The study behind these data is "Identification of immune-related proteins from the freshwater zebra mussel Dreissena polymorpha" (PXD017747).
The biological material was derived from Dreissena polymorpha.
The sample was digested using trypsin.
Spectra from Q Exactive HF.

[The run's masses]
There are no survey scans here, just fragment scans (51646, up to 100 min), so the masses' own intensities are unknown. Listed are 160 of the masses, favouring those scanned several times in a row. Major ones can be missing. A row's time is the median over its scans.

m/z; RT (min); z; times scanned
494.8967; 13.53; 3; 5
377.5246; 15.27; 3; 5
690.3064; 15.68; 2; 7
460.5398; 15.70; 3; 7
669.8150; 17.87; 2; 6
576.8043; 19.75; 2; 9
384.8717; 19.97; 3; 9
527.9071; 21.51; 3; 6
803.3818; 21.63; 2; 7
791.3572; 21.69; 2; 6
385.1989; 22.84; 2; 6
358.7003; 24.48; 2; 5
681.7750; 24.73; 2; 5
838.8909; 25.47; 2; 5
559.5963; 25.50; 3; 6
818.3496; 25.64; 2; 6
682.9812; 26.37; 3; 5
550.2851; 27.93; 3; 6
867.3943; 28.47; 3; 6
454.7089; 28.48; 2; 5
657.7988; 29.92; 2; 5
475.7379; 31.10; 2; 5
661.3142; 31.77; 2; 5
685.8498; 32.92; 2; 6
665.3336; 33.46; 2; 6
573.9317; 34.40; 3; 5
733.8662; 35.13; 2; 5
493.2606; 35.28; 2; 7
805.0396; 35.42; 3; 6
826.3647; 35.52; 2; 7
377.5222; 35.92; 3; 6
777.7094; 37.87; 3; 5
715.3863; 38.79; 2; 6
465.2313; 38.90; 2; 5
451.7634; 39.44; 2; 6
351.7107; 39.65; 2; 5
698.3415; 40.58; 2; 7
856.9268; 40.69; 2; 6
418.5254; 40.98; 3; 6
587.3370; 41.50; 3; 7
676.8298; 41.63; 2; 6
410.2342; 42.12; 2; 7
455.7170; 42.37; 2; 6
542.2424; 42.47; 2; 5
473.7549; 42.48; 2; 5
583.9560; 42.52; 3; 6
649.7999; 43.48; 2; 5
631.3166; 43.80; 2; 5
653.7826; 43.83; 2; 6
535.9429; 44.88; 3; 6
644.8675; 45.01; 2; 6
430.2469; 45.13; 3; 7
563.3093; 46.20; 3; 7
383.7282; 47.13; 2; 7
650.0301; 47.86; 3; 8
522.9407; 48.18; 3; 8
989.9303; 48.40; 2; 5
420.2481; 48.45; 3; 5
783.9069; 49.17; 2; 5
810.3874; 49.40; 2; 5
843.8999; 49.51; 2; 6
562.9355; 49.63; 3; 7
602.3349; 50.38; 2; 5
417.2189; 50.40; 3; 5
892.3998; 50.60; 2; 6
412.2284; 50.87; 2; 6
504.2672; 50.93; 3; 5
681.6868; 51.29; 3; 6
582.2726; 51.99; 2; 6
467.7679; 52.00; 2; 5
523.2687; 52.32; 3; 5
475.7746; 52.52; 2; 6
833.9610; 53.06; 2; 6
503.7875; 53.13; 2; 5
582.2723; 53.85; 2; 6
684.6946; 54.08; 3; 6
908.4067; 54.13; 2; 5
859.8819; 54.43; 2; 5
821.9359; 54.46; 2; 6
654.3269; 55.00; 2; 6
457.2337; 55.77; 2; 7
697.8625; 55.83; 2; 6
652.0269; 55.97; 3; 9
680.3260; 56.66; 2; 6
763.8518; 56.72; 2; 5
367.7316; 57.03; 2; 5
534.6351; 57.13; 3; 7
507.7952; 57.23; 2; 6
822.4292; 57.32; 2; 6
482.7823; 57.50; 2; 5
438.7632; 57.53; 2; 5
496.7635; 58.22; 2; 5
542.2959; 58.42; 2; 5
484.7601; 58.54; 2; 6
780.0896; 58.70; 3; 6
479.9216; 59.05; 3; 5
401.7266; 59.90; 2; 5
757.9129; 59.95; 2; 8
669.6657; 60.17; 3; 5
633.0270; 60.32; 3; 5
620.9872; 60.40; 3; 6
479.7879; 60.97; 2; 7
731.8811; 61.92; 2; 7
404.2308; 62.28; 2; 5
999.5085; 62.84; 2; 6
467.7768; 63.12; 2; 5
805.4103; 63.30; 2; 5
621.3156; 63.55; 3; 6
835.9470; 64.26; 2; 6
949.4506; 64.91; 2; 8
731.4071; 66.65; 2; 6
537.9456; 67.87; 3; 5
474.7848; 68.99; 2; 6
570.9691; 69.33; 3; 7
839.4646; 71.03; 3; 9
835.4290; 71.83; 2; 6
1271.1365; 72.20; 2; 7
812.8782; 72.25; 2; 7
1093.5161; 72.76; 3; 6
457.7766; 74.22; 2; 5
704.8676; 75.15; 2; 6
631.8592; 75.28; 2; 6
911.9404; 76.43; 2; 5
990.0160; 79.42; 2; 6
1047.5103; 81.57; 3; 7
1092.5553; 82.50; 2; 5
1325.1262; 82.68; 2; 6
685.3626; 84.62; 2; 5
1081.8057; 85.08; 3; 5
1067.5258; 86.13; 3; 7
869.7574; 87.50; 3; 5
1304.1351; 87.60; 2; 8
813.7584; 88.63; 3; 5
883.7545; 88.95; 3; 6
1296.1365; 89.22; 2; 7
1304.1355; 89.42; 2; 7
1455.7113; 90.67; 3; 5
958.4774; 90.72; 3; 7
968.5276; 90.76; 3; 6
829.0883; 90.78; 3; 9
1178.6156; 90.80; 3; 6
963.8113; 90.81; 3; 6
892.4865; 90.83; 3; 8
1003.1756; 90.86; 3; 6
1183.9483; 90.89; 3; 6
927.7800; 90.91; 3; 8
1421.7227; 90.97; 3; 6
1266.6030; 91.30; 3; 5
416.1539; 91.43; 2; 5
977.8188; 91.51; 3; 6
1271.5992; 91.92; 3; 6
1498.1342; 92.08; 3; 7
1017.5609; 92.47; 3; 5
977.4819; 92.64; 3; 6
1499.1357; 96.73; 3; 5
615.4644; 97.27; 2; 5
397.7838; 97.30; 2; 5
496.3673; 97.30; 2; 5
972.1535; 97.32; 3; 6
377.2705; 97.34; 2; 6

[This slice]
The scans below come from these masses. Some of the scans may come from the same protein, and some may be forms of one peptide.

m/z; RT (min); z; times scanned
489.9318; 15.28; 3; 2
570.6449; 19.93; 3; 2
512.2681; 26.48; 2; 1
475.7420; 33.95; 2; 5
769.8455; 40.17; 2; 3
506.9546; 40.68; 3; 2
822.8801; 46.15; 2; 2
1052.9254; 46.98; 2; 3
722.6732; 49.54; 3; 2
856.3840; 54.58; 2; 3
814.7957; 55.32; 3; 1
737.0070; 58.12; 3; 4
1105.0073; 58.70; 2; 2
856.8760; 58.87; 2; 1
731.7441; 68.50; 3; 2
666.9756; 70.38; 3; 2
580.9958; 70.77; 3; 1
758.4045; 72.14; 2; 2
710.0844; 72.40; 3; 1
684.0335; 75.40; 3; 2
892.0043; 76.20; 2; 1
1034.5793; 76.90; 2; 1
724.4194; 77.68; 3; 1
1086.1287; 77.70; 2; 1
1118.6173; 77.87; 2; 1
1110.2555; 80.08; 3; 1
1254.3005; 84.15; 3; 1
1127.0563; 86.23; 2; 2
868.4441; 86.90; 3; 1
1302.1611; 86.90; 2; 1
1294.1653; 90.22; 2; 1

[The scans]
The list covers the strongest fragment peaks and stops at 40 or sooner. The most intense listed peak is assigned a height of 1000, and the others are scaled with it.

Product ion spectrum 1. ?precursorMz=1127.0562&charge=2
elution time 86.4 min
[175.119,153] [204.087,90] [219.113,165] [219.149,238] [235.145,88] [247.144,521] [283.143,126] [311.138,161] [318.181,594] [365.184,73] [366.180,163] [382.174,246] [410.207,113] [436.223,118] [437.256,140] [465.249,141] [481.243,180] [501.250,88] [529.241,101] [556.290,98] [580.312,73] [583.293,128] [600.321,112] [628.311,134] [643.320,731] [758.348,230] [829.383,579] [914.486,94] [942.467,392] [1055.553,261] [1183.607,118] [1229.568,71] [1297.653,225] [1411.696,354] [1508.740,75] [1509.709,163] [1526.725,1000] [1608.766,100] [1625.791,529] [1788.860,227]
Ranking:
* VFAFYVN[+0.9840]NNQLIADSSFFR | probable
From: Uncharacterized protein (DPMN_187041, A0A9D4I8P9)
Labelled peaks: 1526.73 [y13], 643.32 [y5], 318.18 [b3], 829.38 [y7], 1625.79 [y14], 247.14 [b2], 942.47 [y8], 1411.70 [y12], 1055.55 [y9], 382.17 [int(AFY)], 219.15 [a2], 758.35 [y6], 1788.86 [y15], 1297.65 [y11], 481.24 [int(AFYV)], 219.11 [int(FA)], 1509.71 [y13-NH3], 366.18 [int(FAF)], 311.14 [int(FY)], 175.12 [y1], 465.25 [b4], 437.26 [a4], 628.31 [b5], 283.14 [int(FY-CO)], 1183.61 [y10], 410.21 [int(FYV)], 600.32 [a5], 529.24 [int(FAFY)], 1608.77 [y14-NH3], 556.29 [y4]

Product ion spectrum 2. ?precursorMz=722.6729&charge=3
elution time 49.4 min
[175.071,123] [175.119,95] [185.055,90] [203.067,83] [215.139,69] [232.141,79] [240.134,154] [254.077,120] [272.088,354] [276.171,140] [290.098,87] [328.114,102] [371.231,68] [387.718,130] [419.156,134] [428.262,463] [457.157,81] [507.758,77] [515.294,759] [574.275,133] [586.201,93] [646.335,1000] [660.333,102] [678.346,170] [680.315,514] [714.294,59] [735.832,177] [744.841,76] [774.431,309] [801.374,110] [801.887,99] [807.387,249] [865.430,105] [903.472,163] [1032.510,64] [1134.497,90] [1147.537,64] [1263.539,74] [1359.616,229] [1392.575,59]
Ranking:
* DSSFKLEPDDEEKMSPVGR | secure
From: Uncharacterized protein (DPMN_187041, A0A9D4I8P9)
Labelled peaks: 646.34 [y6], 515.29 [y5], 680.32 [y12²⁺], 428.26 [y4], 272.09 [b3-H2O], 774.43 [y7], 807.39 [b7], 1359.62 [y12], 735.83 [y13-H2O²⁺], 678.35 [b6], 903.47 [y8], 276.17 [int(FK)], 419.16 [b4-H2O], 574.28 [y10²⁺], 387.72 [y7²⁺], 175.07 [a2], 801.37 [y14²⁺], 865.43 [y15²⁺], 660.33 [b6-H2O], 328.11 [int(PDD)], 175.12 [y1], 586.20 [int(PDDEE)], 185.06 [b2-H2O], 1134.50 [b10], 290.10 [b3], 203.07 [b2], 457.16 [int(EPDD)], 232.14 [y2], 507.76 [y9-H2O²⁺], 744.84 [y13²⁺], 1263.54 [b11], 371.23 [int(KLE)], 1147.54 [y10], 1032.51 [y9], 714.29 [int(PDDEEK)], 1392.58 [b12]

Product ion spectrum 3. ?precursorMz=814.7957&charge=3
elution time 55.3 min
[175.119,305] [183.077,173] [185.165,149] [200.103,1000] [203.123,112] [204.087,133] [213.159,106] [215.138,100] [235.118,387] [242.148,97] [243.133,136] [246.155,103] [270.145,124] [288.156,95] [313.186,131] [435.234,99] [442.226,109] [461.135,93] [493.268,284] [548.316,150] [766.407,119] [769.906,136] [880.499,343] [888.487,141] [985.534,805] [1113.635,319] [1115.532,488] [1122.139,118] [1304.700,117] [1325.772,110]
Ranking:
* AQLELQPHTVIVKPGDAANLTVK | probable
From: Uncharacterized protein (DPMN_187041, A0A9D4I8P9)
Labelled peaks: 200.10 [b2], 985.53 [y10], 235.12 [int(PH)], 880.50 [y17²⁺], 1113.64 [y11], 493.27 [y10²⁺], 183.08 [b2-NH3], 548.32 [y11-H2O²⁺], 185.17 [int(VI-CO)], 888.49 [y9], 243.13 [int(LE)], 313.19 [b3], 1122.14 [y21²⁺], 1325.77 [y13], 442.23 [b4], 213.16 [int(VI)], 215.14 [int(LT)], 435.23 [int(PHTV)], 242.15 [int(QL)]

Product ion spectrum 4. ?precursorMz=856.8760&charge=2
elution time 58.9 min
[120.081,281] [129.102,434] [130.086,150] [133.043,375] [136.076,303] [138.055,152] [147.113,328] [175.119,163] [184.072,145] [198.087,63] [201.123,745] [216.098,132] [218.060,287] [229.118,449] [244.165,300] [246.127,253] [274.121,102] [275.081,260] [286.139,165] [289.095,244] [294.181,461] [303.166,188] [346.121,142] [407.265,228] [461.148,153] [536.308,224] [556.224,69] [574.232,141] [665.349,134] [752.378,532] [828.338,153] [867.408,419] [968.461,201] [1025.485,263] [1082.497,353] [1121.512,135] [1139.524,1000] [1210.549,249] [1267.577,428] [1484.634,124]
Ranking:
* DLGC[+57.0215]GAGGGTN[+0.9840]SEEIFK | secure
From: Uncharacterized protein (DPMN_187041, A0A9D4I8P9)
Labelled peaks: 1139.52 [y11], 201.12 [a2], 752.38 [y6], 294.18 [y2], 229.12 [b2], 129.10 [y1-H2O], 1267.58 [y13], 867.41 [y7], 133.04 [C(cam) immonium], 1082.50 [y10], 147.11 [y1], 218.06 [int(GC[+57.0215])], 120.08 [F immonium], 1025.49 [y9], 275.08 [int(GC[+57.0215]G)], 1210.55 [y12], 289.10 [int(C[+57.0215]GA)], 407.27 [y3], 536.31 [y4], 968.46 [y8], 286.14 [b3], 461.15 [int(N[+0.9840]SEE)], 130.09 [y1-NH3], 346.12 [int(GC[+57.0215]GA)], 574.23 [b6], 1121.51 [y11-H2O], 665.35 [y5], 216.10 [int(GGT)], 1484.63 [y15], 198.09 [int(GGT-H2O)]

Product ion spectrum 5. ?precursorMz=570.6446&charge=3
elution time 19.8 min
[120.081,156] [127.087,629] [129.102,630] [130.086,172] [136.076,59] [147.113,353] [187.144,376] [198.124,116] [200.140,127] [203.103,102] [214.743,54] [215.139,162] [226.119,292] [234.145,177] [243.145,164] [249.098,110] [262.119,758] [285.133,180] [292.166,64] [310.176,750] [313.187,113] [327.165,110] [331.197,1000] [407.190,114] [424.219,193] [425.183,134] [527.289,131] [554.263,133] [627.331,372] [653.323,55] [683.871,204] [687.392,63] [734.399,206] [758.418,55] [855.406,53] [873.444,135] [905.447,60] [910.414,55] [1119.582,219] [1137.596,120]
Ranking:
* AK[+43.0058]TLAETHQEKVPSK | favoured
* [+43.0058]-AKTLAETHQEKVPSK | outside chance
The doubt is over which residue is modified.
From: Uncharacterized protein (DPMN_187041, A0A9D4I8P9)
Labelled peaks under the best match: 331.20 [y3], 129.10 [y1-H2O], 627.33 [y11²⁺], 147.11 [y1], 226.12 [b2-NH3], 734.40 [y13²⁺], 683.87 [y12²⁺], 234.15 [y2], 130.09 [y1-NH3], 243.15 [b2], 527.29 [y9²⁺], 313.19 [y3-H2O], 327.17 [b3-NH3]

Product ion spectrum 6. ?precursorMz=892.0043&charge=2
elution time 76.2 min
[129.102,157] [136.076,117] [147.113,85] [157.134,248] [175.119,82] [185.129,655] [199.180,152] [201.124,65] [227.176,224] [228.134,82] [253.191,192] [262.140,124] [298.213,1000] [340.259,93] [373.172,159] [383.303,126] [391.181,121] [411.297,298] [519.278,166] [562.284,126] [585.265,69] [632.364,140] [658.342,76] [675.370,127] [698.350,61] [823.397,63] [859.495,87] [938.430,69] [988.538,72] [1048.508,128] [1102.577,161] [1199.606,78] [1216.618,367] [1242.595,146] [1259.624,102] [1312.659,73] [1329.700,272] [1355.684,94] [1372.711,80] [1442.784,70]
Ranking: none found

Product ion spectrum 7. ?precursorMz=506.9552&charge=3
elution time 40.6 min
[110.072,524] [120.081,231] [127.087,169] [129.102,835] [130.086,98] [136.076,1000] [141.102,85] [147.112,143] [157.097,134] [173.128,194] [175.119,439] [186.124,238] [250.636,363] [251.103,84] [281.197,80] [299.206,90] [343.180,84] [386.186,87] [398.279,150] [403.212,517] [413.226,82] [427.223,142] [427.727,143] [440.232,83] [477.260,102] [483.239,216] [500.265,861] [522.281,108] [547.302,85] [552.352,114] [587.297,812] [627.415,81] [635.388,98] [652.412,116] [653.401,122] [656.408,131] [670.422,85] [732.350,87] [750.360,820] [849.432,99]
Ranking:
* GKIVK[+43.0058]TVYSPPMR | probable
From: Uncharacterized protein (DPMN_187041, A0A9D4I8P9)
Labelled peaks: 136.08 [Y immonium], 500.27 [y4], 750.36 [y6], 587.30 [y5], 403.21 [y3], 175.12 [y1], 250.64 [y4²⁺], 186.12 [b2], 483.24 [y4-NH3], 398.28 [b4], 653.40 [b6-NH3], 652.41 [b6-H2O], 552.35 [b5-NH3], 849.43 [y7], 299.21 [b3], 386.19 [y3-NH3], 732.35 [y6-H2O], 670.42 [b6], 141.10 [b3-H2O²⁺], 251.10 [int(YS)], 281.20 [b3-H2O]

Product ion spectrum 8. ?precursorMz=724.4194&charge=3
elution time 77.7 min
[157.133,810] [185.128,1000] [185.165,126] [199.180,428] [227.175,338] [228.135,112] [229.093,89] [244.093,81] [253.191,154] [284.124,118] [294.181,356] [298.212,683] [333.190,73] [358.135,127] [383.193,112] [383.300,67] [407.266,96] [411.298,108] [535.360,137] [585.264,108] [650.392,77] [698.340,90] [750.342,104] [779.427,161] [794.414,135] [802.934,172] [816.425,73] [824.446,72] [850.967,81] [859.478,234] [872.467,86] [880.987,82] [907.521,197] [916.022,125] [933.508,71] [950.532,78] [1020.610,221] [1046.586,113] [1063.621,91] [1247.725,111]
Ranking:
* ALLLLNNENILK[+43.0058]EDKIFK | uncertain
From: Uncharacterized protein (DPMN_187041, A0A9D4I8P9), if the peptide is right
Labelled peaks: 185.13 [b2], 157.13 [a2], 298.21 [b3], 199.18 [int(LL-CO)], 294.18 [y2], 227.18 [int(LL)], 779.43 [y6], 535.36 [y4], 358.14 [int(NNE)], 1046.59 [y8-NH3], 228.14 [int(LN)], 411.30 [b4], 407.27 [y3], 1063.62 [y8], 229.09 [int(NN)], 872.47 [y14-NH3²⁺], 880.99 [y14²⁺], 244.09 [int(NE)], 950.53 [y7], 650.39 [y5], 824.45 [y13²⁺], 933.51 [y7-NH3], 383.30 [a4]

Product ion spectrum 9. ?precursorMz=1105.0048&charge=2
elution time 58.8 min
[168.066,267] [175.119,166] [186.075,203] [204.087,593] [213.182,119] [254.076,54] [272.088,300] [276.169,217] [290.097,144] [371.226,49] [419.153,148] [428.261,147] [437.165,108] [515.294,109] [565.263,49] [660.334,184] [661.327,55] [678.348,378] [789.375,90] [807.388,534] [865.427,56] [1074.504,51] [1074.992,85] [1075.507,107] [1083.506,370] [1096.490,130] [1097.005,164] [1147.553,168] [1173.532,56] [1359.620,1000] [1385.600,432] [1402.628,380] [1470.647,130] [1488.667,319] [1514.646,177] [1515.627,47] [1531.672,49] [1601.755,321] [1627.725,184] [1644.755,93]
Against scan 2, the neutral mass is about 43.00 Da heavier. Shared peaks include that scan's b3, b6, b7, y1, y4 and y5. Moved by the same mass: scan 2's y12 to 1402.63.
Ranking:
* DSSFKLEPDDEEK[+43.0058]MSPVGR | favoured
From: Uncharacterized protein (DPMN_187041, A0A9D4I8P9), if the peptide is right
Labelled peaks: 807.39 [b7], 1385.60 [y12-NH3], 1402.63 [y12], 678.35 [b6], 272.09 [b3-H2O], 276.17 [int(FK)], 1627.73 [y14-NH3], 660.33 [b6-H2O], 1514.65 [y13-NH3], 175.12 [y1], 419.15 [b4-H2O], 428.26 [y4], 290.10 [b3], 1096.49 [prec-NH3²⁺], 515.29 [y5], 437.17 [b4], 1644.76 [y14], 789.38 [b7-H2O], 1173.53 [y10-NH3], 661.33 [b6-NH3], 1531.67 [y13], 371.23 [int(KLE)], 565.26 [b5]

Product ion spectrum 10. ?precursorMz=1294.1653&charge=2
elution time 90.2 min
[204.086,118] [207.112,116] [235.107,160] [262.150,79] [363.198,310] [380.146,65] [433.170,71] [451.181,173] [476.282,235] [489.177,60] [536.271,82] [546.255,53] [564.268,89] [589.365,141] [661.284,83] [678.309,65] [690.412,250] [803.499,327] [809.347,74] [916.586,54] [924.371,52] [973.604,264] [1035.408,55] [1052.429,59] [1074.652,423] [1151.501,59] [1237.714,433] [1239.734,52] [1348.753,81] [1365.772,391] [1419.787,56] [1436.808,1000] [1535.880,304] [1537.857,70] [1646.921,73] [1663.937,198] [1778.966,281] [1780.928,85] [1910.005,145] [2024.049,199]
Ranking:
* AYTDINMDQVAQYTGILTLITSR | probable
From: Uncharacterized protein (DPMN_187041, A0A9D4I8P9)
Labelled peaks: 1436.81 [y13], 1237.71 [y11], 1074.65 [y10], 1365.77 [y12], 803.50 [y7], 363.20 [y3], 1535.88 [y14], 1778.97 [y16], 973.60 [y9], 690.41 [y6], 476.28 [y4], 2024.05 [y18], 1663.94 [y15], 451.18 [b4], 235.11 [b2], 1910.01 [y17], 589.37 [y5], 207.11 [a2], 564.27 [b5], 661.28 [b6-NH3], 536.27 [a5], 1348.75 [y12-NH3], 262.15 [y2], 809.35 [b7], 1646.92 [y15-NH3], 433.17 [b4-H2O], 380.15 [int(YTD)], 678.31 [b6], 489.18 [int(NMDQ)], 1151.50 [b10], 1052.43 [b9], 1419.79 [y13-NH3], 1035.41 [b9-NH3], 916.59 [y8], 546.26 [b5-H2O], 924.37 [b8]

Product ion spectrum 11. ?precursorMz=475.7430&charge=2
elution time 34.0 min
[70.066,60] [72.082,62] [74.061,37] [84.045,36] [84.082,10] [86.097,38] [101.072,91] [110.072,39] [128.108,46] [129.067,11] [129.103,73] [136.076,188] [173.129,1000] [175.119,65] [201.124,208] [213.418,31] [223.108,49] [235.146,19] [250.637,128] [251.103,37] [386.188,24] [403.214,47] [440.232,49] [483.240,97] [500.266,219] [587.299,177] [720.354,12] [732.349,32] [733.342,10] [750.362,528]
Compared with scan 7, the neutral mass is about 568.37 Da lighter. The peaks in common include scan 7's y1, y3, y4, y4²⁺, y5 and y6.
Ranking:
* TVYSPPMR | secure
From: Uncharacterized protein (DPMN_187041, A0A9D4I8P9)
Labelled peaks: 173.13 [a2], 750.36 [y6], 500.27 [y4], 201.12 [b2], 136.08 [Y immonium], 587.30 [y5], 250.64 [y4²⁺], 483.24 [y4-NH3], 175.12 [y1], 72.08 [V immonium], 70.07 [P immonium], 223.11 [int(YS-CO)], 403.21 [y3], 251.10 [int(YS)], 74.06 [a1], 732.35 [y6-H2O], 386.19 [y3-NH3], 733.34 [y6-NH3]

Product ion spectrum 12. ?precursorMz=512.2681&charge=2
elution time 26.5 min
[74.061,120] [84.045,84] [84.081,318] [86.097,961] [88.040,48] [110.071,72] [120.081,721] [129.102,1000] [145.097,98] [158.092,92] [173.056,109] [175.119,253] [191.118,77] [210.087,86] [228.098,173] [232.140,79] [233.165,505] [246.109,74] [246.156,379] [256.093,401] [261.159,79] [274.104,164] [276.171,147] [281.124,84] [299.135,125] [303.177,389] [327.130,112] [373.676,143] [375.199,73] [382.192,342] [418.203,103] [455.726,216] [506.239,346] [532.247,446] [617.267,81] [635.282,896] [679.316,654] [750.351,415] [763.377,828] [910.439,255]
Ranking:
* IFKEMEAR | secure
From: Uncharacterized protein (DPMN_187041, A0A9D4I8P9)
Labelled peaks: 86.10 [L/I immonium], 635.28 [y5], 763.38 [y6], 120.08 [F immonium], 233.17 [a2], 246.16 [y2], 506.24 [y4], 382.19 [y6²⁺], 84.08 [K-NH3 immonium], 910.44 [y7], 175.12 [y1], 455.73 [y7²⁺], 276.17 [int(FK)], 373.68 [y6-NH3²⁺], 158.09 [y1-NH3], 84.05 [E-H2O immonium], 617.27 [y5-H2O], 261.16 [b2], 375.20 [y3]

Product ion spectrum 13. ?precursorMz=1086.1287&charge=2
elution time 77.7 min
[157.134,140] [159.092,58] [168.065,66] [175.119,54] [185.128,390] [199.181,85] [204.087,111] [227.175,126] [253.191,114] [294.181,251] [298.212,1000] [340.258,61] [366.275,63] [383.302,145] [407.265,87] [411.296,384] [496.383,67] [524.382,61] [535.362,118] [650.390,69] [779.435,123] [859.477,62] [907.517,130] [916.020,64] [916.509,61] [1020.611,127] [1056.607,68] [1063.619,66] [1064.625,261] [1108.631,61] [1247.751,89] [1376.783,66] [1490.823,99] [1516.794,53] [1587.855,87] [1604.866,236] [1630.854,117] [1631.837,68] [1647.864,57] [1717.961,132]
Ranking: none found

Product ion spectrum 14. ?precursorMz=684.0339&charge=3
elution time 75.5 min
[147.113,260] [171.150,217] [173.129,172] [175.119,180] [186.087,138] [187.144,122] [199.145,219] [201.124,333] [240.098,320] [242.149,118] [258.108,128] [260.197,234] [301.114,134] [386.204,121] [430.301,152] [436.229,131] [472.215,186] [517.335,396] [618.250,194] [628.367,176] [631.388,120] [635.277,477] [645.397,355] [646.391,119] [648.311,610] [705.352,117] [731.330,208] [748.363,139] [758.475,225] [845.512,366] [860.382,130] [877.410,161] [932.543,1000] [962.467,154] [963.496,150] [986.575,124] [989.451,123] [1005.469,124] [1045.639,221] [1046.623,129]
Ranking:
* [+43.0058]-KDGQYLEQISSIQSGIIK | favoured
* K[+43.0058]DGQYLEQISSIQSGIIK | outside chance
The doubt is over which residue is modified.
From: Uncharacterized protein (DPMN_187041, A0A9D4I8P9)
Labelled peaks under the best match: 932.54 [y9], 635.28 [b5], 517.34 [y5], 845.51 [y8], 645.40 [y6], 201.12 [int(IS)], 240.10 [int(EQ-H2O)], 147.11 [y1], 260.20 [y2], 758.48 [y7], 1045.64 [y10], 731.33 [b6-NH3], 618.25 [b5-NH3], 472.22 [b4], 628.37 [y6-NH3], 173.13 [int(IS-CO)], 877.41 [b7], 430.30 [y4], 748.36 [b6], 186.09 [int(GQ)], 301.11 [int(DGQ)], 860.38 [b7-NH3], 258.11 [int(EQ)], 1005.47 [b8], 187.14 [y3²⁺], 386.20 [int(IQSG)], 242.15 [int(QI)]

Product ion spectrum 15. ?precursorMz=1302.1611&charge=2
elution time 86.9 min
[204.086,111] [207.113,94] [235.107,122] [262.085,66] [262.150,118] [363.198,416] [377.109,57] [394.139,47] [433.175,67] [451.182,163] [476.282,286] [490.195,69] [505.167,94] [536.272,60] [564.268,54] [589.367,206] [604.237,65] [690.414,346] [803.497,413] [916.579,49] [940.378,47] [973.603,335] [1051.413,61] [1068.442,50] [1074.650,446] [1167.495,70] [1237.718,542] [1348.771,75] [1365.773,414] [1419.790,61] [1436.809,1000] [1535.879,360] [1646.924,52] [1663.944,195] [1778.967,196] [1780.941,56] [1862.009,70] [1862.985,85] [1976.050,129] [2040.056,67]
Compared with scan 10, the neutral mass is about 15.99 Da heavier. Shared peaks include that scan's y9, y10, y11, y12, y13, y14, y15 and y16. Shifted by that mass: scan 10's b8 to 940.38, b10 to 1167.50, y18 to 2040.06.
Ranking:
* AYTDINM[+15.9949]DQVAQYTGILTLITSR | secure
From: Uncharacterized protein (DPMN_187041, A0A9D4I8P9)
Labelled peaks: 1436.81 [y13], 1237.72 [y11], 1074.65 [y10], 363.20 [y3], 1365.77 [y12], 803.50 [y7], 1535.88 [y14], 690.41 [y6], 973.60 [y9], 476.28 [y4], 589.37 [y5], 1778.97 [y16], 1663.94 [y15], 451.18 [b4], 1976.05 [y18-CH4SO], 235.11 [b2], 262.15 [y2], 207.11 [a2], 505.17 [int(NM[+15.9949]DQ)], 1167.50 [b10], 1862.01 [y17-CH4SO], 490.20 [int(DINM[+15.9949])], 2040.06 [y18], 433.18 [b4-H2O], 262.09 [int(NM[+15.9949])], 1419.79 [y13-NH3], 536.27 [a5], 377.11 [int(NM[+15.9949]D)], 564.27 [b5], 916.58 [y8], 940.38 [b8]

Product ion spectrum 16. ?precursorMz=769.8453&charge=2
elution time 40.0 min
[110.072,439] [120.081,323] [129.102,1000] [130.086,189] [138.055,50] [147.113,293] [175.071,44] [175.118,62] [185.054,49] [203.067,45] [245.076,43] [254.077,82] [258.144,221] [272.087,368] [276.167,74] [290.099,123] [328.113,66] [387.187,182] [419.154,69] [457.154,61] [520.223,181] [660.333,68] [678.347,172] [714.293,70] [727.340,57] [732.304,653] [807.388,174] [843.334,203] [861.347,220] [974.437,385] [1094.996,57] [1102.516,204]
Against scan 2, the neutral mass is about 627.32 Da lighter. The peaks in common include scan 2's b2, b3, b6 and b7. Shifted by that mass: scan 2's y7 to 147.11 (y1 here), y10 to 520.22 (y4 here), y12 to 732.30 (y6 here).
Ranking:
* DSSFKLEPDDEEK | secure
From: Uncharacterized protein (DPMN_187041, A0A9D4I8P9)
Labelled peaks: 129.10 [y1-H2O], 732.30 [y6], 974.44 [y8], 272.09 [b3-H2O], 120.08 [F immonium], 147.11 [y1], 258.14 [y2-H2O], 861.35 [y7], 843.33 [y7-H2O], 130.09 [y1-NH3], 387.19 [y3-H2O], 520.22 [y4], 807.39 [b7], 678.35 [b6], 290.10 [b3], 714.29 [y6-H2O], 419.15 [b4-H2O], 660.33 [b6-H2O], 328.11 [int(PDD)], 457.15 [int(EPDD)], 185.05 [b2-H2O], 203.07 [b2], 175.07 [a2], 245.08 [int(DE)]

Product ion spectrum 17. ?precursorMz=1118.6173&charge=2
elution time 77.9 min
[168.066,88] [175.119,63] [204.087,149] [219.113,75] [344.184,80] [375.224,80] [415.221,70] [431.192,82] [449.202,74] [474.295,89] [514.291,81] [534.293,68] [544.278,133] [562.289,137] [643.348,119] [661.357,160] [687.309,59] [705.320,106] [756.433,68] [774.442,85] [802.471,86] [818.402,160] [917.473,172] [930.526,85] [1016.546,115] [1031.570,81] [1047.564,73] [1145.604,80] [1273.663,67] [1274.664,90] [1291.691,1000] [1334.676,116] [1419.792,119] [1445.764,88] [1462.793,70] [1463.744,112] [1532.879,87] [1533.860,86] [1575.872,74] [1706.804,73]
Ranking:
* FATELVLK[+43.0058]PYTGASQIVVEK | probable
From: Uncharacterized protein (DPMN_187041, A0A9D4I8P9)
Labelled peaks: 1291.69 [y12], 661.36 [b6], 562.29 [b5], 544.28 [b5-H2O], 643.35 [b6-H2O], 1274.66 [y12-NH3], 474.30 [y4], 1445.76 [y13-NH3], 802.47 [y7], 774.44 [b7], 930.53 [y9], 431.19 [b4-H2O], 1031.57 [y10], 344.18 [int(TEL)], 375.22 [y3], 219.11 [b2], 1575.87 [y14], 449.20 [b4], 415.22 [int(ATEL)], 1462.79 [y13], 534.29 [a5], 756.43 [b7-H2O]

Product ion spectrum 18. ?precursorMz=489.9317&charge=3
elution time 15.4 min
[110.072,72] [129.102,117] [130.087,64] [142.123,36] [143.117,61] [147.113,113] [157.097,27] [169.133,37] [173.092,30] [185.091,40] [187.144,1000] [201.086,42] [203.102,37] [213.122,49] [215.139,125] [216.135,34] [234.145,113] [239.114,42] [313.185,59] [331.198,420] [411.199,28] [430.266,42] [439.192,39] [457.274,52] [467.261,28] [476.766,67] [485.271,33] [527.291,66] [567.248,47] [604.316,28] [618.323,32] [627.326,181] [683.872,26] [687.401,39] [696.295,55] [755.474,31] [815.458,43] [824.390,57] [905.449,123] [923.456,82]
Ranking:
* TLAETHQEKVPSK | secure
From: Uncharacterized protein (DPMN_187041, A0A9D4I8P9)
Labelled peaks: 187.14 [a2], 331.20 [y3], 627.33 [y11²⁺], 215.14 [b2], 129.10 [y1-H2O], 147.11 [y1], 234.15 [y2], 110.07 [H immonium], 476.77 [y8²⁺], 527.29 [y9²⁺], 130.09 [y1-NH3], 313.19 [y3-H2O], 815.46 [y7], 239.11 [int(TH)], 430.27 [y4], 201.09 [int(AE)], 185.09 [int(PS)], 439.19 [int(AETH)], 687.40 [y6], 216.14 [y2-H2O], 485.27 [int(QEKV)], 618.32 [y11-H2O²⁺], 173.09 [int(AE-CO)], 157.10 [y3-H2O²⁺], 683.87 [y12²⁺]

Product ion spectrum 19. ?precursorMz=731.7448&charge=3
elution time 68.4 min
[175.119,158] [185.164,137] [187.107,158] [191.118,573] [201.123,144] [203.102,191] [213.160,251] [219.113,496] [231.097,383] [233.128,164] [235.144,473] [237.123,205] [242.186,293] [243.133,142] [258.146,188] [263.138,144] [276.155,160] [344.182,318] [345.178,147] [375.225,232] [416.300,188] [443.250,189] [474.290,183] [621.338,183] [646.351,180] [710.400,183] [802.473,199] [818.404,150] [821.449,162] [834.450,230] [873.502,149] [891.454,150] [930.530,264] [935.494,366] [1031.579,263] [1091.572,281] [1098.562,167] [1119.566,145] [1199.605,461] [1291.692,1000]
Relative to scan 17, this peptide measures about 43.01 Da lighter. Shared peaks include scan 17's b2, y3, y4, y7, y9, y10 and y12.
Ranking:
* FATELVLKPYTGASQIVVEK | secure
From: Uncharacterized protein (DPMN_187041, A0A9D4I8P9)
Labelled peaks: 1291.69 [y12], 191.12 [a2], 219.11 [b2], 231.10 [int(TE)], 344.18 [int(TEL)], 242.19 [int(LK)], 930.53 [y9], 1031.58 [y10], 213.16 [int(LV)], 375.23 [y3], 802.47 [y7], 203.10 [int(TE-CO)], 443.25 [int(TELV)], 258.15 [y2-H2O], 474.29 [y4], 710.40 [y13²⁺], 646.35 [y12²⁺], 276.16 [y2], 873.50 [y8], 243.13 [int(EL)], 185.16 [int(LV-CO)]

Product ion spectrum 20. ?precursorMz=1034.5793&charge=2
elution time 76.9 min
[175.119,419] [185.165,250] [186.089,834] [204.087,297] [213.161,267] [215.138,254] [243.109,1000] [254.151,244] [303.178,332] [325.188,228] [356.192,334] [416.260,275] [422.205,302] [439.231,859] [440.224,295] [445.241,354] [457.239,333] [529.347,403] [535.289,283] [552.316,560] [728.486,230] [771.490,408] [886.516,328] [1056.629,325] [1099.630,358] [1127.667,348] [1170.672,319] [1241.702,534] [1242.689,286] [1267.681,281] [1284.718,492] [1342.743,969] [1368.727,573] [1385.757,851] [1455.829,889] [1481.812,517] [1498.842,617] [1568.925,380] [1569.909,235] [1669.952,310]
Ranking:
* NAGLTILTNANVDAK[+43.0058]LIQR | probable
From: Uncharacterized protein (DPMN_187041, A0A9D4I8P9)
Labelled peaks: 243.11 [b3], 439.23 [b5-H2O], 1385.76 [y12], 186.09 [b2], 1498.84 [y13], 1368.73 [b14], 552.32 [b6-H2O], 1481.81 [y13-NH3], 1284.72 [y11], 175.12 [y1], 771.49 [y6], 529.35 [y4], 1099.63 [y9], 356.19 [b4], 457.24 [b5], 303.18 [y2], 886.52 [y7], 1170.67 [y10], 440.22 [b5-NH3], 1267.68 [y11-NH3], 416.26 [y3], 215.14 [int(LT)]

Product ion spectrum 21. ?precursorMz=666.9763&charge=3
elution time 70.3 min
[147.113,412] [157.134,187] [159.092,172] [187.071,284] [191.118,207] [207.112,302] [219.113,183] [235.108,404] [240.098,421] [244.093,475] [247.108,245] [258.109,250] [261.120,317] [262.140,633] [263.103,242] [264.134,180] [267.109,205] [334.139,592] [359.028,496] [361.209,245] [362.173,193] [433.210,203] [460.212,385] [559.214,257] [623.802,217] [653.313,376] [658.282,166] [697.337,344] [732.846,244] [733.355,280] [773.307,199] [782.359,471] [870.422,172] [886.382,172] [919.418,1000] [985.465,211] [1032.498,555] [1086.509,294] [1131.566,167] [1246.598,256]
Ranking:
* GGEQYAFDVIHEYEVDK | secure
From: Uncharacterized protein (DPMN_187041, A0A9D4I8P9)
Labelled peaks: 919.42 [y7], 262.14 [y2], 334.14 [int(AFD)], 1032.50 [y8], 244.09 [b3], 782.36 [y6], 240.10 [int(EQ-H2O)], 147.11 [y1], 235.11 [int(YA)], 460.21 [y7²⁺], 653.31 [y5], 697.34 [y11²⁺], 207.11 [int(YA-CO)], 187.07 [int(GE)], 559.21 [int(HEYE)], 1246.60 [y10], 258.11 [int(EQ)], 361.21 [y3], 263.10 [int(FD)], 623.80 [y10²⁺], 191.12 [int(AF-CO)], 267.11 [int(HE)], 433.21 [int(AFDV)], 362.17 [int(FDV)], 219.11 [int(AF)], 1131.57 [y9]

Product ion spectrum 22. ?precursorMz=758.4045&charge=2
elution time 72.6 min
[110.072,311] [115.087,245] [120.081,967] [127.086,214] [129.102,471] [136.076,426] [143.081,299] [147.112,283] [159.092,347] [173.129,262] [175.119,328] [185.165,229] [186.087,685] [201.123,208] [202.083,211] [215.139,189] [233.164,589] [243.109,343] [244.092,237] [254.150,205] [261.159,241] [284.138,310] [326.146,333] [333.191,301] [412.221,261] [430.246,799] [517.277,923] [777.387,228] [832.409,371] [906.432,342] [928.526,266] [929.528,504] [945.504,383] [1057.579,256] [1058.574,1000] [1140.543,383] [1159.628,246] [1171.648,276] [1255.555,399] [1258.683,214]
Ranking:
* N[+0.9840]AGLTILTNANVDAK | outside chance
* NAGLTILTNANVDAK with an M+1 precursor | outside chance
Either deamidation, or the instrument picked a heavier isotope.
From: Uncharacterized protein (DPMN_187041, A0A9D4I8P9), if the peptide is right
Labelled peaks under the best match: 1058.57 [y10], 129.10 [y1-H2O], 945.50 [y9], 832.41 [y8], 147.11 [y1], 1159.63 [y11], 244.09 [b3], 201.12 [y2-NH3]

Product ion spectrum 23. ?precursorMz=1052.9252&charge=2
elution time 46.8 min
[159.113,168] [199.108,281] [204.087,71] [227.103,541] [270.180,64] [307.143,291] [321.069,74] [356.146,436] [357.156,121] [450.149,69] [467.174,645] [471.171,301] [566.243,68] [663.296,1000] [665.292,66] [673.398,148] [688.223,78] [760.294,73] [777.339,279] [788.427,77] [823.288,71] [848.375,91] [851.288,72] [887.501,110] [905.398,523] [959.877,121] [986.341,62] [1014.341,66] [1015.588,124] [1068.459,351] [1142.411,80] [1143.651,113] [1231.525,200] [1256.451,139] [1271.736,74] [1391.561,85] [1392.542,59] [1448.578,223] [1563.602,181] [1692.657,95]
Ranking:
* SVPEEN[+0.9840]GC[+57.0215]YYGANPVC[+57.0215]C[+57.0215]K | secure
From: Uncharacterized protein (DPMN_187041, A0A9D4I8P9)
Labelled peaks: 663.30 [y5], 467.17 [y3], 227.10 [int(PE)], 905.40 [y8], 356.15 [int(PEE)], 1068.46 [y9], 471.17 [int(PEEN[+0.9840])], 307.14 [y2], 199.11 [int(PE-CO)], 777.34 [y6], 1448.58 [y12], 1231.53 [y10], 1563.60 [y13], 159.11 [a2], 959.88 [y16²⁺], 1692.66 [y14], 848.38 [y7], 1391.56 [y11], 688.22 [int(PEEN[+0.9840]GC[+57.0215])], 321.07 [int(C[+57.0215]C[+57.0215])], 450.15 [y3-NH3], 566.24 [y4]

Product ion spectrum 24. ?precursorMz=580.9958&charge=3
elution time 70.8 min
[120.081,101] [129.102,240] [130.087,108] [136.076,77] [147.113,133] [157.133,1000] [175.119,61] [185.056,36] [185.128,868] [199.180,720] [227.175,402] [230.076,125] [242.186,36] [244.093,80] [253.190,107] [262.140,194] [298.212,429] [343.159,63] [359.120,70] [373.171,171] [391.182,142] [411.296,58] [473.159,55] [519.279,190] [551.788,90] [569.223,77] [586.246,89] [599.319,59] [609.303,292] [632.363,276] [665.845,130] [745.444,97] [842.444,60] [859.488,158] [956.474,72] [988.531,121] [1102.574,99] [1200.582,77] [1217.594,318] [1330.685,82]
Ranking:
* ALLLLN[+0.9840]NENILKEDK | secure
From: Uncharacterized protein (DPMN_187041, A0A9D4I8P9)
Labelled peaks: 157.13 [a2], 185.13 [b2], 199.18 [int(LL-CO)], 298.21 [b3], 227.18 [int(LL)], 1217.59 [y10], 609.30 [y10²⁺], 632.36 [y5], 129.10 [y1-H2O], 262.14 [y2], 519.28 [y4], 373.17 [y3-H2O], 859.49 [y7], 391.18 [y3], 147.11 [y1], 665.85 [y11²⁺], 230.08 [int(N[+0.9840]N)], 988.53 [y8], 130.09 [y1-NH3], 1102.57 [y9], 745.44 [y6], 551.79 [y9²⁺], 1330.69 [y11], 244.09 [int(NE)], 1200.58 [y10-NH3], 359.12 [int(N[+0.9840]NE)], 343.16 [int(LN[+0.9840]N)], 411.30 [b4], 473.16 [int(N[+0.9840]NEN)], 242.19 [int(LK)]

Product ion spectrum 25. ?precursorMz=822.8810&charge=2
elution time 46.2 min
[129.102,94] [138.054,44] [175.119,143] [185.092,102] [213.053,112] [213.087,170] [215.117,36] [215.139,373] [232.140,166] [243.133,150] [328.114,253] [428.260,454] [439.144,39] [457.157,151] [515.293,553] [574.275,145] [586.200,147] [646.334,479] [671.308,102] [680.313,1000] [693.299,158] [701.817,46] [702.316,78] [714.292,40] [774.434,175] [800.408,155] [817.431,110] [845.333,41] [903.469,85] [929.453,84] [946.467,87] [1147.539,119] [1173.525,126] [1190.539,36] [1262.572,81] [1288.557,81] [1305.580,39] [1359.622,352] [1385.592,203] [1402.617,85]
Relative to scan 2, the neutral mass is about 521.25 Da lighter. Recurring here: scan 2's y5, y6, y7, y8, y10, y10²⁺, y12 and y12²⁺.
Ranking:
* [+43.0058]-LEPDDEEKMSPVGR | uncertain
* LEPDDEEK[+43.0058]MSPVGR | outside chance
The doubt is over which residue is modified.
From: Uncharacterized protein (DPMN_187041, A0A9D4I8P9), if the peptide is right
Labelled peaks under the best match: 680.31 [y12²⁺], 515.29 [y5], 646.33 [y6], 428.26 [y4], 1359.62 [y12], 328.11 [int(PDD)], 774.43 [y7], 213.09 [int(PD)], 232.14 [y2], 457.16 [int(EPDD)], 586.20 [int(PDDEE)], 574.28 [y10²⁺], 175.12 [y1], 1147.54 [y10], 671.31 [y12-H2O²⁺], 185.09 [int(SP)], 129.10 [a1], 903.47 [y8], 1262.57 [y11], 714.29 [int(PDDEEK)], 215.12 [y2-NH3]

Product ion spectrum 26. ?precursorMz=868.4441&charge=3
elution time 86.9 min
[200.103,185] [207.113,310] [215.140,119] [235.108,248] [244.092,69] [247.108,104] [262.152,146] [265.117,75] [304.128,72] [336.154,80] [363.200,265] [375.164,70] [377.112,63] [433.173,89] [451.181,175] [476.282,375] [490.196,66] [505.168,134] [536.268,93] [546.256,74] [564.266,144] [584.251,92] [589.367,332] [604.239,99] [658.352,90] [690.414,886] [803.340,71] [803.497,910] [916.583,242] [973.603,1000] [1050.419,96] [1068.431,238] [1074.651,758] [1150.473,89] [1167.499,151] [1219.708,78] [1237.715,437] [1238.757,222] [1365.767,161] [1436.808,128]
Same neutral mass as scan 15, at another charge and at about the same time. The peaks in common include scan 15's y6, y7, y8, y9, y10, y11, y12 and y13.
Ranking:
* AYTDINM[+15.9949]DQVAQYTGILTLITSR | probable
From: Uncharacterized protein (DPMN_187041, A0A9D4I8P9)
Labelled peaks: 973.60 [y9], 803.50 [y7], 690.41 [y6], 1074.65 [y10], 1237.72 [y11], 476.28 [y4], 589.37 [y5], 207.11 [a2], 363.20 [y3], 235.11 [b2], 916.58 [y8], 1068.43 [b9], 200.10 [int(AQ)], 451.18 [b4], 1365.77 [y12], 1167.50 [b10], 262.15 [y2], 564.27 [b5], 505.17 [int(NM[+15.9949]DQ)], 1436.81 [y13], 215.14 [int(LT)], 247.11 [int(YT-H2O)], 1050.42 [b9-H2O], 536.27 [a5], 1150.47 [b10-NH3], 433.17 [b4-H2O], 336.15 [b3], 1219.71 [y11-H2O], 265.12 [int(YT)], 546.26 [b5-H2O], 244.09 [int(DQ)], 490.20 [int(DINM[+15.9949])], 377.11 [int(NM[+15.9949]D)]

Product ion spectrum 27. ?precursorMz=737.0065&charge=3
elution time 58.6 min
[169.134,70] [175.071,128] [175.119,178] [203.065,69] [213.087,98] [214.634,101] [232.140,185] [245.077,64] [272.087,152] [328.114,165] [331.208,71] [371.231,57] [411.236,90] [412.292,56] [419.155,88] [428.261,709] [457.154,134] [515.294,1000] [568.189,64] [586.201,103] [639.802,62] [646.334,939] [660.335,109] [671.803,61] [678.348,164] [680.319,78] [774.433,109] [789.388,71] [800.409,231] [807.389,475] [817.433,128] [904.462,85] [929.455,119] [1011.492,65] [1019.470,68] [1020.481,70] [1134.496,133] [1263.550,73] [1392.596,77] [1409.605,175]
Against scan 2, the neutral mass is about 43.00 Da heavier. Shared peaks include scan 2's b6, b7, b10, y1, y2, y4, y5 and y6. Moved by the same mass: that scan's y7 to 817.43.
Ranking:
* DSSFKLEPDDEEK[+43.0058]MSPVGR | probable
From: Uncharacterized protein (DPMN_187041, A0A9D4I8P9)
Labelled peaks: 515.29 [y5], 646.33 [y6], 428.26 [y4], 807.39 [b7], 800.41 [y7-NH3], 232.14 [y2], 175.12 [y1], 328.11 [int(PDD)], 678.35 [b6], 272.09 [b3-H2O], 457.15 [int(EPDD)], 1134.50 [b10], 817.43 [y7], 175.07 [a2], 929.46 [y8-NH3], 660.34 [b6-H2O], 586.20 [int(PDDEE)], 214.63 [y4²⁺], 213.09 [int(PD)], 411.24 [y4-NH3], 419.16 [b4-H2O], 331.21 [y3], 1020.48 [b9+i], 203.07 [b2], 1019.47 [b9], 245.08 [int(DE)], 371.23 [int(KLE)]

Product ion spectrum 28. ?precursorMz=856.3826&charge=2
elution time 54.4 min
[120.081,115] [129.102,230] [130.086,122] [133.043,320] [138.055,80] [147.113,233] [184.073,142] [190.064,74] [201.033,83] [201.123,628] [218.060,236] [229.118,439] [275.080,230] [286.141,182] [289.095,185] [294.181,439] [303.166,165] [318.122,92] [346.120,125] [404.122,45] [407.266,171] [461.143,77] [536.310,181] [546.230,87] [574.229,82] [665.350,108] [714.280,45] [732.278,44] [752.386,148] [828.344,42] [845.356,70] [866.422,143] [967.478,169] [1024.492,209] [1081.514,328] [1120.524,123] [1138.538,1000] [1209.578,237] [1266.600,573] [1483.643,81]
Against scan 4, this peptide measures about 0.99 Da lighter. The peaks in common include that scan's b3, b6, y1, y2, y3, y4, y5 and y6. Moved by the same mass: that scan's y7 to 866.42, y8 to 967.48, y9 to 1024.49, y10 to 1081.51, y11 to 1138.54.
Ranking:
* DLGC[+57.0215]GAGGGTNSEEIFK | secure
From: Uncharacterized protein (DPMN_187041, A0A9D4I8P9)
Labelled peaks: 1138.54 [y11], 201.12 [a2], 1266.60 [y13], 294.18 [y2], 229.12 [b2], 1081.51 [y10], 133.04 [C(cam) immonium], 1209.58 [y12], 218.06 [int(GC[+57.0215])], 147.11 [y1], 275.08 [int(GC[+57.0215]G)], 129.10 [y1-H2O], 1024.49 [y9], 289.10 [int(C[+57.0215]GA)], 286.14 [b3], 536.31 [y4], 407.27 [y3], 967.48 [y8], 752.39 [y6], 866.42 [y7], 346.12 [int(GC[+57.0215]GA)], 1120.52 [y11-H2O], 130.09 [y1-NH3], 120.08 [F immonium], 665.35 [y5], 546.23 [a6], 574.23 [b6], 1483.64 [y15], 190.06 [int(GC[+57.0215]-CO)]

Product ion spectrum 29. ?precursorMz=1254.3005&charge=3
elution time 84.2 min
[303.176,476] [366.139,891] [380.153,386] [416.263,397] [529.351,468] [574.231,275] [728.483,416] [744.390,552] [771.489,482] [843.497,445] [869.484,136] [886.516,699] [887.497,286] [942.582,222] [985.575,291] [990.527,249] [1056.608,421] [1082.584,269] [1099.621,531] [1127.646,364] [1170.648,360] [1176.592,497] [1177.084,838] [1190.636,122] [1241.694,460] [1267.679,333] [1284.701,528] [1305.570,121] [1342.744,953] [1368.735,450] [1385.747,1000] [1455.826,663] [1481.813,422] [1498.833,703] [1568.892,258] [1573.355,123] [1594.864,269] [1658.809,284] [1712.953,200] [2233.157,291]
Ranking: no confident match

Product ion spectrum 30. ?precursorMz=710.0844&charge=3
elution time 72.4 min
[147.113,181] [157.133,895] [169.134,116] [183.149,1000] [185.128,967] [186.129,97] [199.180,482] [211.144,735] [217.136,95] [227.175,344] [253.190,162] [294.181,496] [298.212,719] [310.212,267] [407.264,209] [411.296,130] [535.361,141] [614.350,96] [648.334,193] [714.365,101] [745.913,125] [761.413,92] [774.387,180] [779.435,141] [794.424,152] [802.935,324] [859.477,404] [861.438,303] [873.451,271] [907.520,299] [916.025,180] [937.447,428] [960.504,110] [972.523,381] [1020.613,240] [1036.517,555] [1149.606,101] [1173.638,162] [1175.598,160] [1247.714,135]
Against scan 24, the neutral mass is about 387.27 Da heavier. Shared peaks include that scan's b2, b3, b4 and y1. Shifted by that mass, divided by the ion's charge: scan 24's y10²⁺ to 802.94 (y13²⁺ here), y11²⁺ to 859.48 (y14²⁺ here).
Ranking:
* ALLLLNNENILKEDKIFK | secure
From: Uncharacterized protein (DPMN_187041, A0A9D4I8P9)
Labelled peaks: 185.13 [b2], 157.13 [a2], 298.21 [b3], 294.18 [y2], 199.18 [int(LL-CO)], 859.48 [y14²⁺], 227.18 [int(LL)], 802.94 [y13²⁺], 907.52 [y7], 1020.61 [y8], 407.26 [y3], 147.11 [y1], 916.03 [y15²⁺], 794.42 [y13-NH3²⁺], 535.36 [y4], 779.44 [y6], 411.30 [b4], 745.91 [y12²⁺], 761.41 [y6-H2O]
Probable co-eluting peptide: TAPIVYGM[+15.9949]YFLK (2+), giving 774.39 [y6], 937.45 [y7], 1036.52 [y8], 1149.61 [y9]

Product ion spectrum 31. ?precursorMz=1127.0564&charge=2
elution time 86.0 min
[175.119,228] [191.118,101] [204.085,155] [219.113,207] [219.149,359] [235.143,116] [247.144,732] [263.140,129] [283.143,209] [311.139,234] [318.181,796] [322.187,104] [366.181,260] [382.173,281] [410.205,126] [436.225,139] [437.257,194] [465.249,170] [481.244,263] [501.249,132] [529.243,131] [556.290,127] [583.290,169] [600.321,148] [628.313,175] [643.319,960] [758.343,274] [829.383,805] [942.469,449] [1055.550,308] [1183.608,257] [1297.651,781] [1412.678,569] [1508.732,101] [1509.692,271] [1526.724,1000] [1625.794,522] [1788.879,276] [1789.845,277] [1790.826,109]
Same precursor as scan 1 and at about the same time. A modification may sit on another residue here, which would move the fragments between the two sites. Shared peaks include that scan's y6, y7, y8, y9, y10, y11, y13 and y14.
Ranking:
* VFAFYVNN[+0.9840]NQLIADSSFFR | probable
From: Uncharacterized protein (DPMN_187041, A0A9D4I8P9)
Labelled peaks: 1526.72 [y13], 643.32 [y5], 829.38 [y7], 318.18 [b3], 1297.65 [y11], 247.14 [b2], 1412.68 [y12], 1625.79 [y14], 942.47 [y8], 219.15 [a2], 1055.55 [y9], 382.17 [int(AFY)], 758.34 [y6], 1509.69 [y13-NH3], 481.24 [int(AFYV)], 366.18 [int(FAF)], 1183.61 [y10], 311.14 [int(FY)], 175.12 [y1], 283.14 [int(FY-CO)], 219.11 [int(FA)], 437.26 [a4], 628.31 [b5], 465.25 [b4], 600.32 [a5], 529.24 [int(FAFY)], 263.14 [int(YV)], 556.29 [y4], 410.21 [int(FYV)], 235.14 [int(YV-CO)], 322.19 [y2], 191.12 [int(FA-CO)]

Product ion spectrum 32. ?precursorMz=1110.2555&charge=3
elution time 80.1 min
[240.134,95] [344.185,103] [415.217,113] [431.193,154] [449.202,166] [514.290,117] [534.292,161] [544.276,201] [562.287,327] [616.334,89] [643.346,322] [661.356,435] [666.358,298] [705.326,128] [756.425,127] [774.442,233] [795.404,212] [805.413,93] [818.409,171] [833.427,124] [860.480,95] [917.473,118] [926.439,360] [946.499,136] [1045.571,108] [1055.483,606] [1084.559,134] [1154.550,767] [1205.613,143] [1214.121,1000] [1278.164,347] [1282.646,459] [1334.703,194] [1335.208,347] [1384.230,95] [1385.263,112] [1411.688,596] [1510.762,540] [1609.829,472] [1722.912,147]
Relative to scan 19, this peptide measures about 1135.53 Da heavier. Shifted by that mass, divided by the ion's charge: scan 19's y2 to 1411.69 (y12 here), y3 to 1510.76 (y13 here), y4 to 1609.83 (y14 here), y12²⁺ to 1214.12 (y22²⁺ here), y13²⁺ to 1278.16 (y23²⁺ here).
Ranking:
* FATELVLKPYTGASQIVVEKVEMEGSSFIR | secure
From: Uncharacterized protein (DPMN_187041, A0A9D4I8P9)
Labelled peaks: 1214.12 [y22²⁺], 1154.55 [y10], 1055.48 [y9], 1411.69 [y12], 1510.76 [y13], 1609.83 [y14], 1282.65 [y11], 661.36 [b6], 926.44 [y8], 1278.16 [y23²⁺], 1335.21 [y24²⁺+i], 562.29 [b5], 643.35 [b6-H2O], 666.36 [y6], 774.44 [b7], 795.40 [y7], 544.28 [b5-H2O], 1334.70 [y24²⁺], 449.20 [b4], 534.29 [a5], 431.19 [b4-H2O], 1722.91 [y15], 1205.61 [y22-NH3²⁺], 756.43 [b7-H2O], 917.47 [y16-NH3²⁺], 415.22 [int(ATEL)], 860.48 [b16²⁺], 1384.23 [y25²⁺], 805.41 [y14²⁺]

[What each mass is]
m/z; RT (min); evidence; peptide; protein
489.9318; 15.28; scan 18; TLAETHQEKVPSK; Uncharacterized protein (A0A9D4I8P9)
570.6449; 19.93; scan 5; AK[+43.0058]TLAETHQEKVPSK (site uncertain); Uncharacterized protein (A0A9D4I8P9)
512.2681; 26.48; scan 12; IFKEMEAR; Uncharacterized protein (A0A9D4I8P9)
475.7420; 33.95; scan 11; TVYSPPMR; Uncharacterized protein (A0A9D4I8P9)
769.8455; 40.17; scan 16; DSSFKLEPDDEEK; Uncharacterized protein (A0A9D4I8P9)
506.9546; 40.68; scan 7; GKIVK[+43.0058]TVYSPPMR; Uncharacterized protein (A0A9D4I8P9)
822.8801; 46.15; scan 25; [+43.0058]-LEPDDEEKMSPVGR (uncertain); Uncharacterized protein (A0A9D4I8P9), if the peptide is right
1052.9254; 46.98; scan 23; SVPEEN[+0.9840]GC[+57.0215]YYGANPVC[+57.0215]C[+57.0215]K; Uncharacterized protein (A0A9D4I8P9)
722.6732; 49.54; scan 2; DSSFKLEPDDEEKMSPVGR; Uncharacterized protein (A0A9D4I8P9)
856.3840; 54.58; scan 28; DLGC[+57.0215]GAGGGTNSEEIFK; Uncharacterized protein (A0A9D4I8P9)
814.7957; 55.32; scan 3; AQLELQPHTVIVKPGDAANLTVK; Uncharacterized protein (A0A9D4I8P9)
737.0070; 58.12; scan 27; DSSFKLEPDDEEK[+43.0058]MSPVGR; Uncharacterized protein (A0A9D4I8P9)
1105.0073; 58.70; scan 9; DSSFKLEPDDEEK[+43.0058]MSPVGR (uncertain); Uncharacterized protein (A0A9D4I8P9), if the peptide is right
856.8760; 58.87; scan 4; DLGC[+57.0215]GAGGGTN[+0.9840]SEEIFK; Uncharacterized protein (A0A9D4I8P9)
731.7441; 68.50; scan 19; FATELVLKPYTGASQIVVEK; Uncharacterized protein (A0A9D4I8P9)
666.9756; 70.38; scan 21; GGEQYAFDVIHEYEVDK; Uncharacterized protein (A0A9D4I8P9)
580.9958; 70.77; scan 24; ALLLLN[+0.9840]NENILKEDK; Uncharacterized protein (A0A9D4I8P9)
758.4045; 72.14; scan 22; N[+0.9840]AGLTILTNANVDAK (only a guess); Uncharacterized protein (A0A9D4I8P9), if the peptide is right
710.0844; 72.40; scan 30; ALLLLNNENILKEDKIFK; Uncharacterized protein (A0A9D4I8P9)
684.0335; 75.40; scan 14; [+43.0058]-KDGQYLEQISSIQSGIIK (site uncertain); Uncharacterized protein (A0A9D4I8P9)
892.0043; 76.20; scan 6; unlabelled; -
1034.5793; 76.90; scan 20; NAGLTILTNANVDAK[+43.0058]LIQR; Uncharacterized protein (A0A9D4I8P9)
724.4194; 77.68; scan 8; ALLLLNNENILK[+43.0058]EDKIFK (uncertain); Uncharacterized protein (A0A9D4I8P9), if the peptide is right
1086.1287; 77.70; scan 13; unlabelled; -
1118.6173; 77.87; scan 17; FATELVLK[+43.0058]PYTGASQIVVEK; Uncharacterized protein (A0A9D4I8P9)
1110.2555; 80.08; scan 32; FATELVLKPYTGASQIVVEKVEMEGSSFIR; Uncharacterized protein (A0A9D4I8P9)
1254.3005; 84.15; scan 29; unlabelled; -
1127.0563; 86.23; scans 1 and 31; VFAFYVNN[+0.9840]NQLIADSSFFR; Uncharacterized protein (A0A9D4I8P9)
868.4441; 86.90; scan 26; AYTDINM[+15.9949]DQVAQYTGILTLITSR; Uncharacterized protein (A0A9D4I8P9)
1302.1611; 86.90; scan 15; AYTDINM[+15.9949]DQVAQYTGILTLITSR; Uncharacterized protein (A0A9D4I8P9)
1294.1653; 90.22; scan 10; AYTDINMDQVAQYTGILTLITSR; Uncharacterized protein (A0A9D4I8P9)

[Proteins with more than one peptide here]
- Scans 1, 2, 3, 4, 5, 7, 10, 11, 12, 14, 15, 16, 17, 18, 19, 20, 21, 23, 24, 26, 27, 28, 30, 31 and 32: 19 peptides of Uncharacterized protein (DPMN_187041, A0A9D4I8P9). These scans cover residues 407-424, 433-536, 543-565, 580-638, 652-686 and 707-721 of its 896 residues. Scans 8, 9, 22 and 25 may belong here too.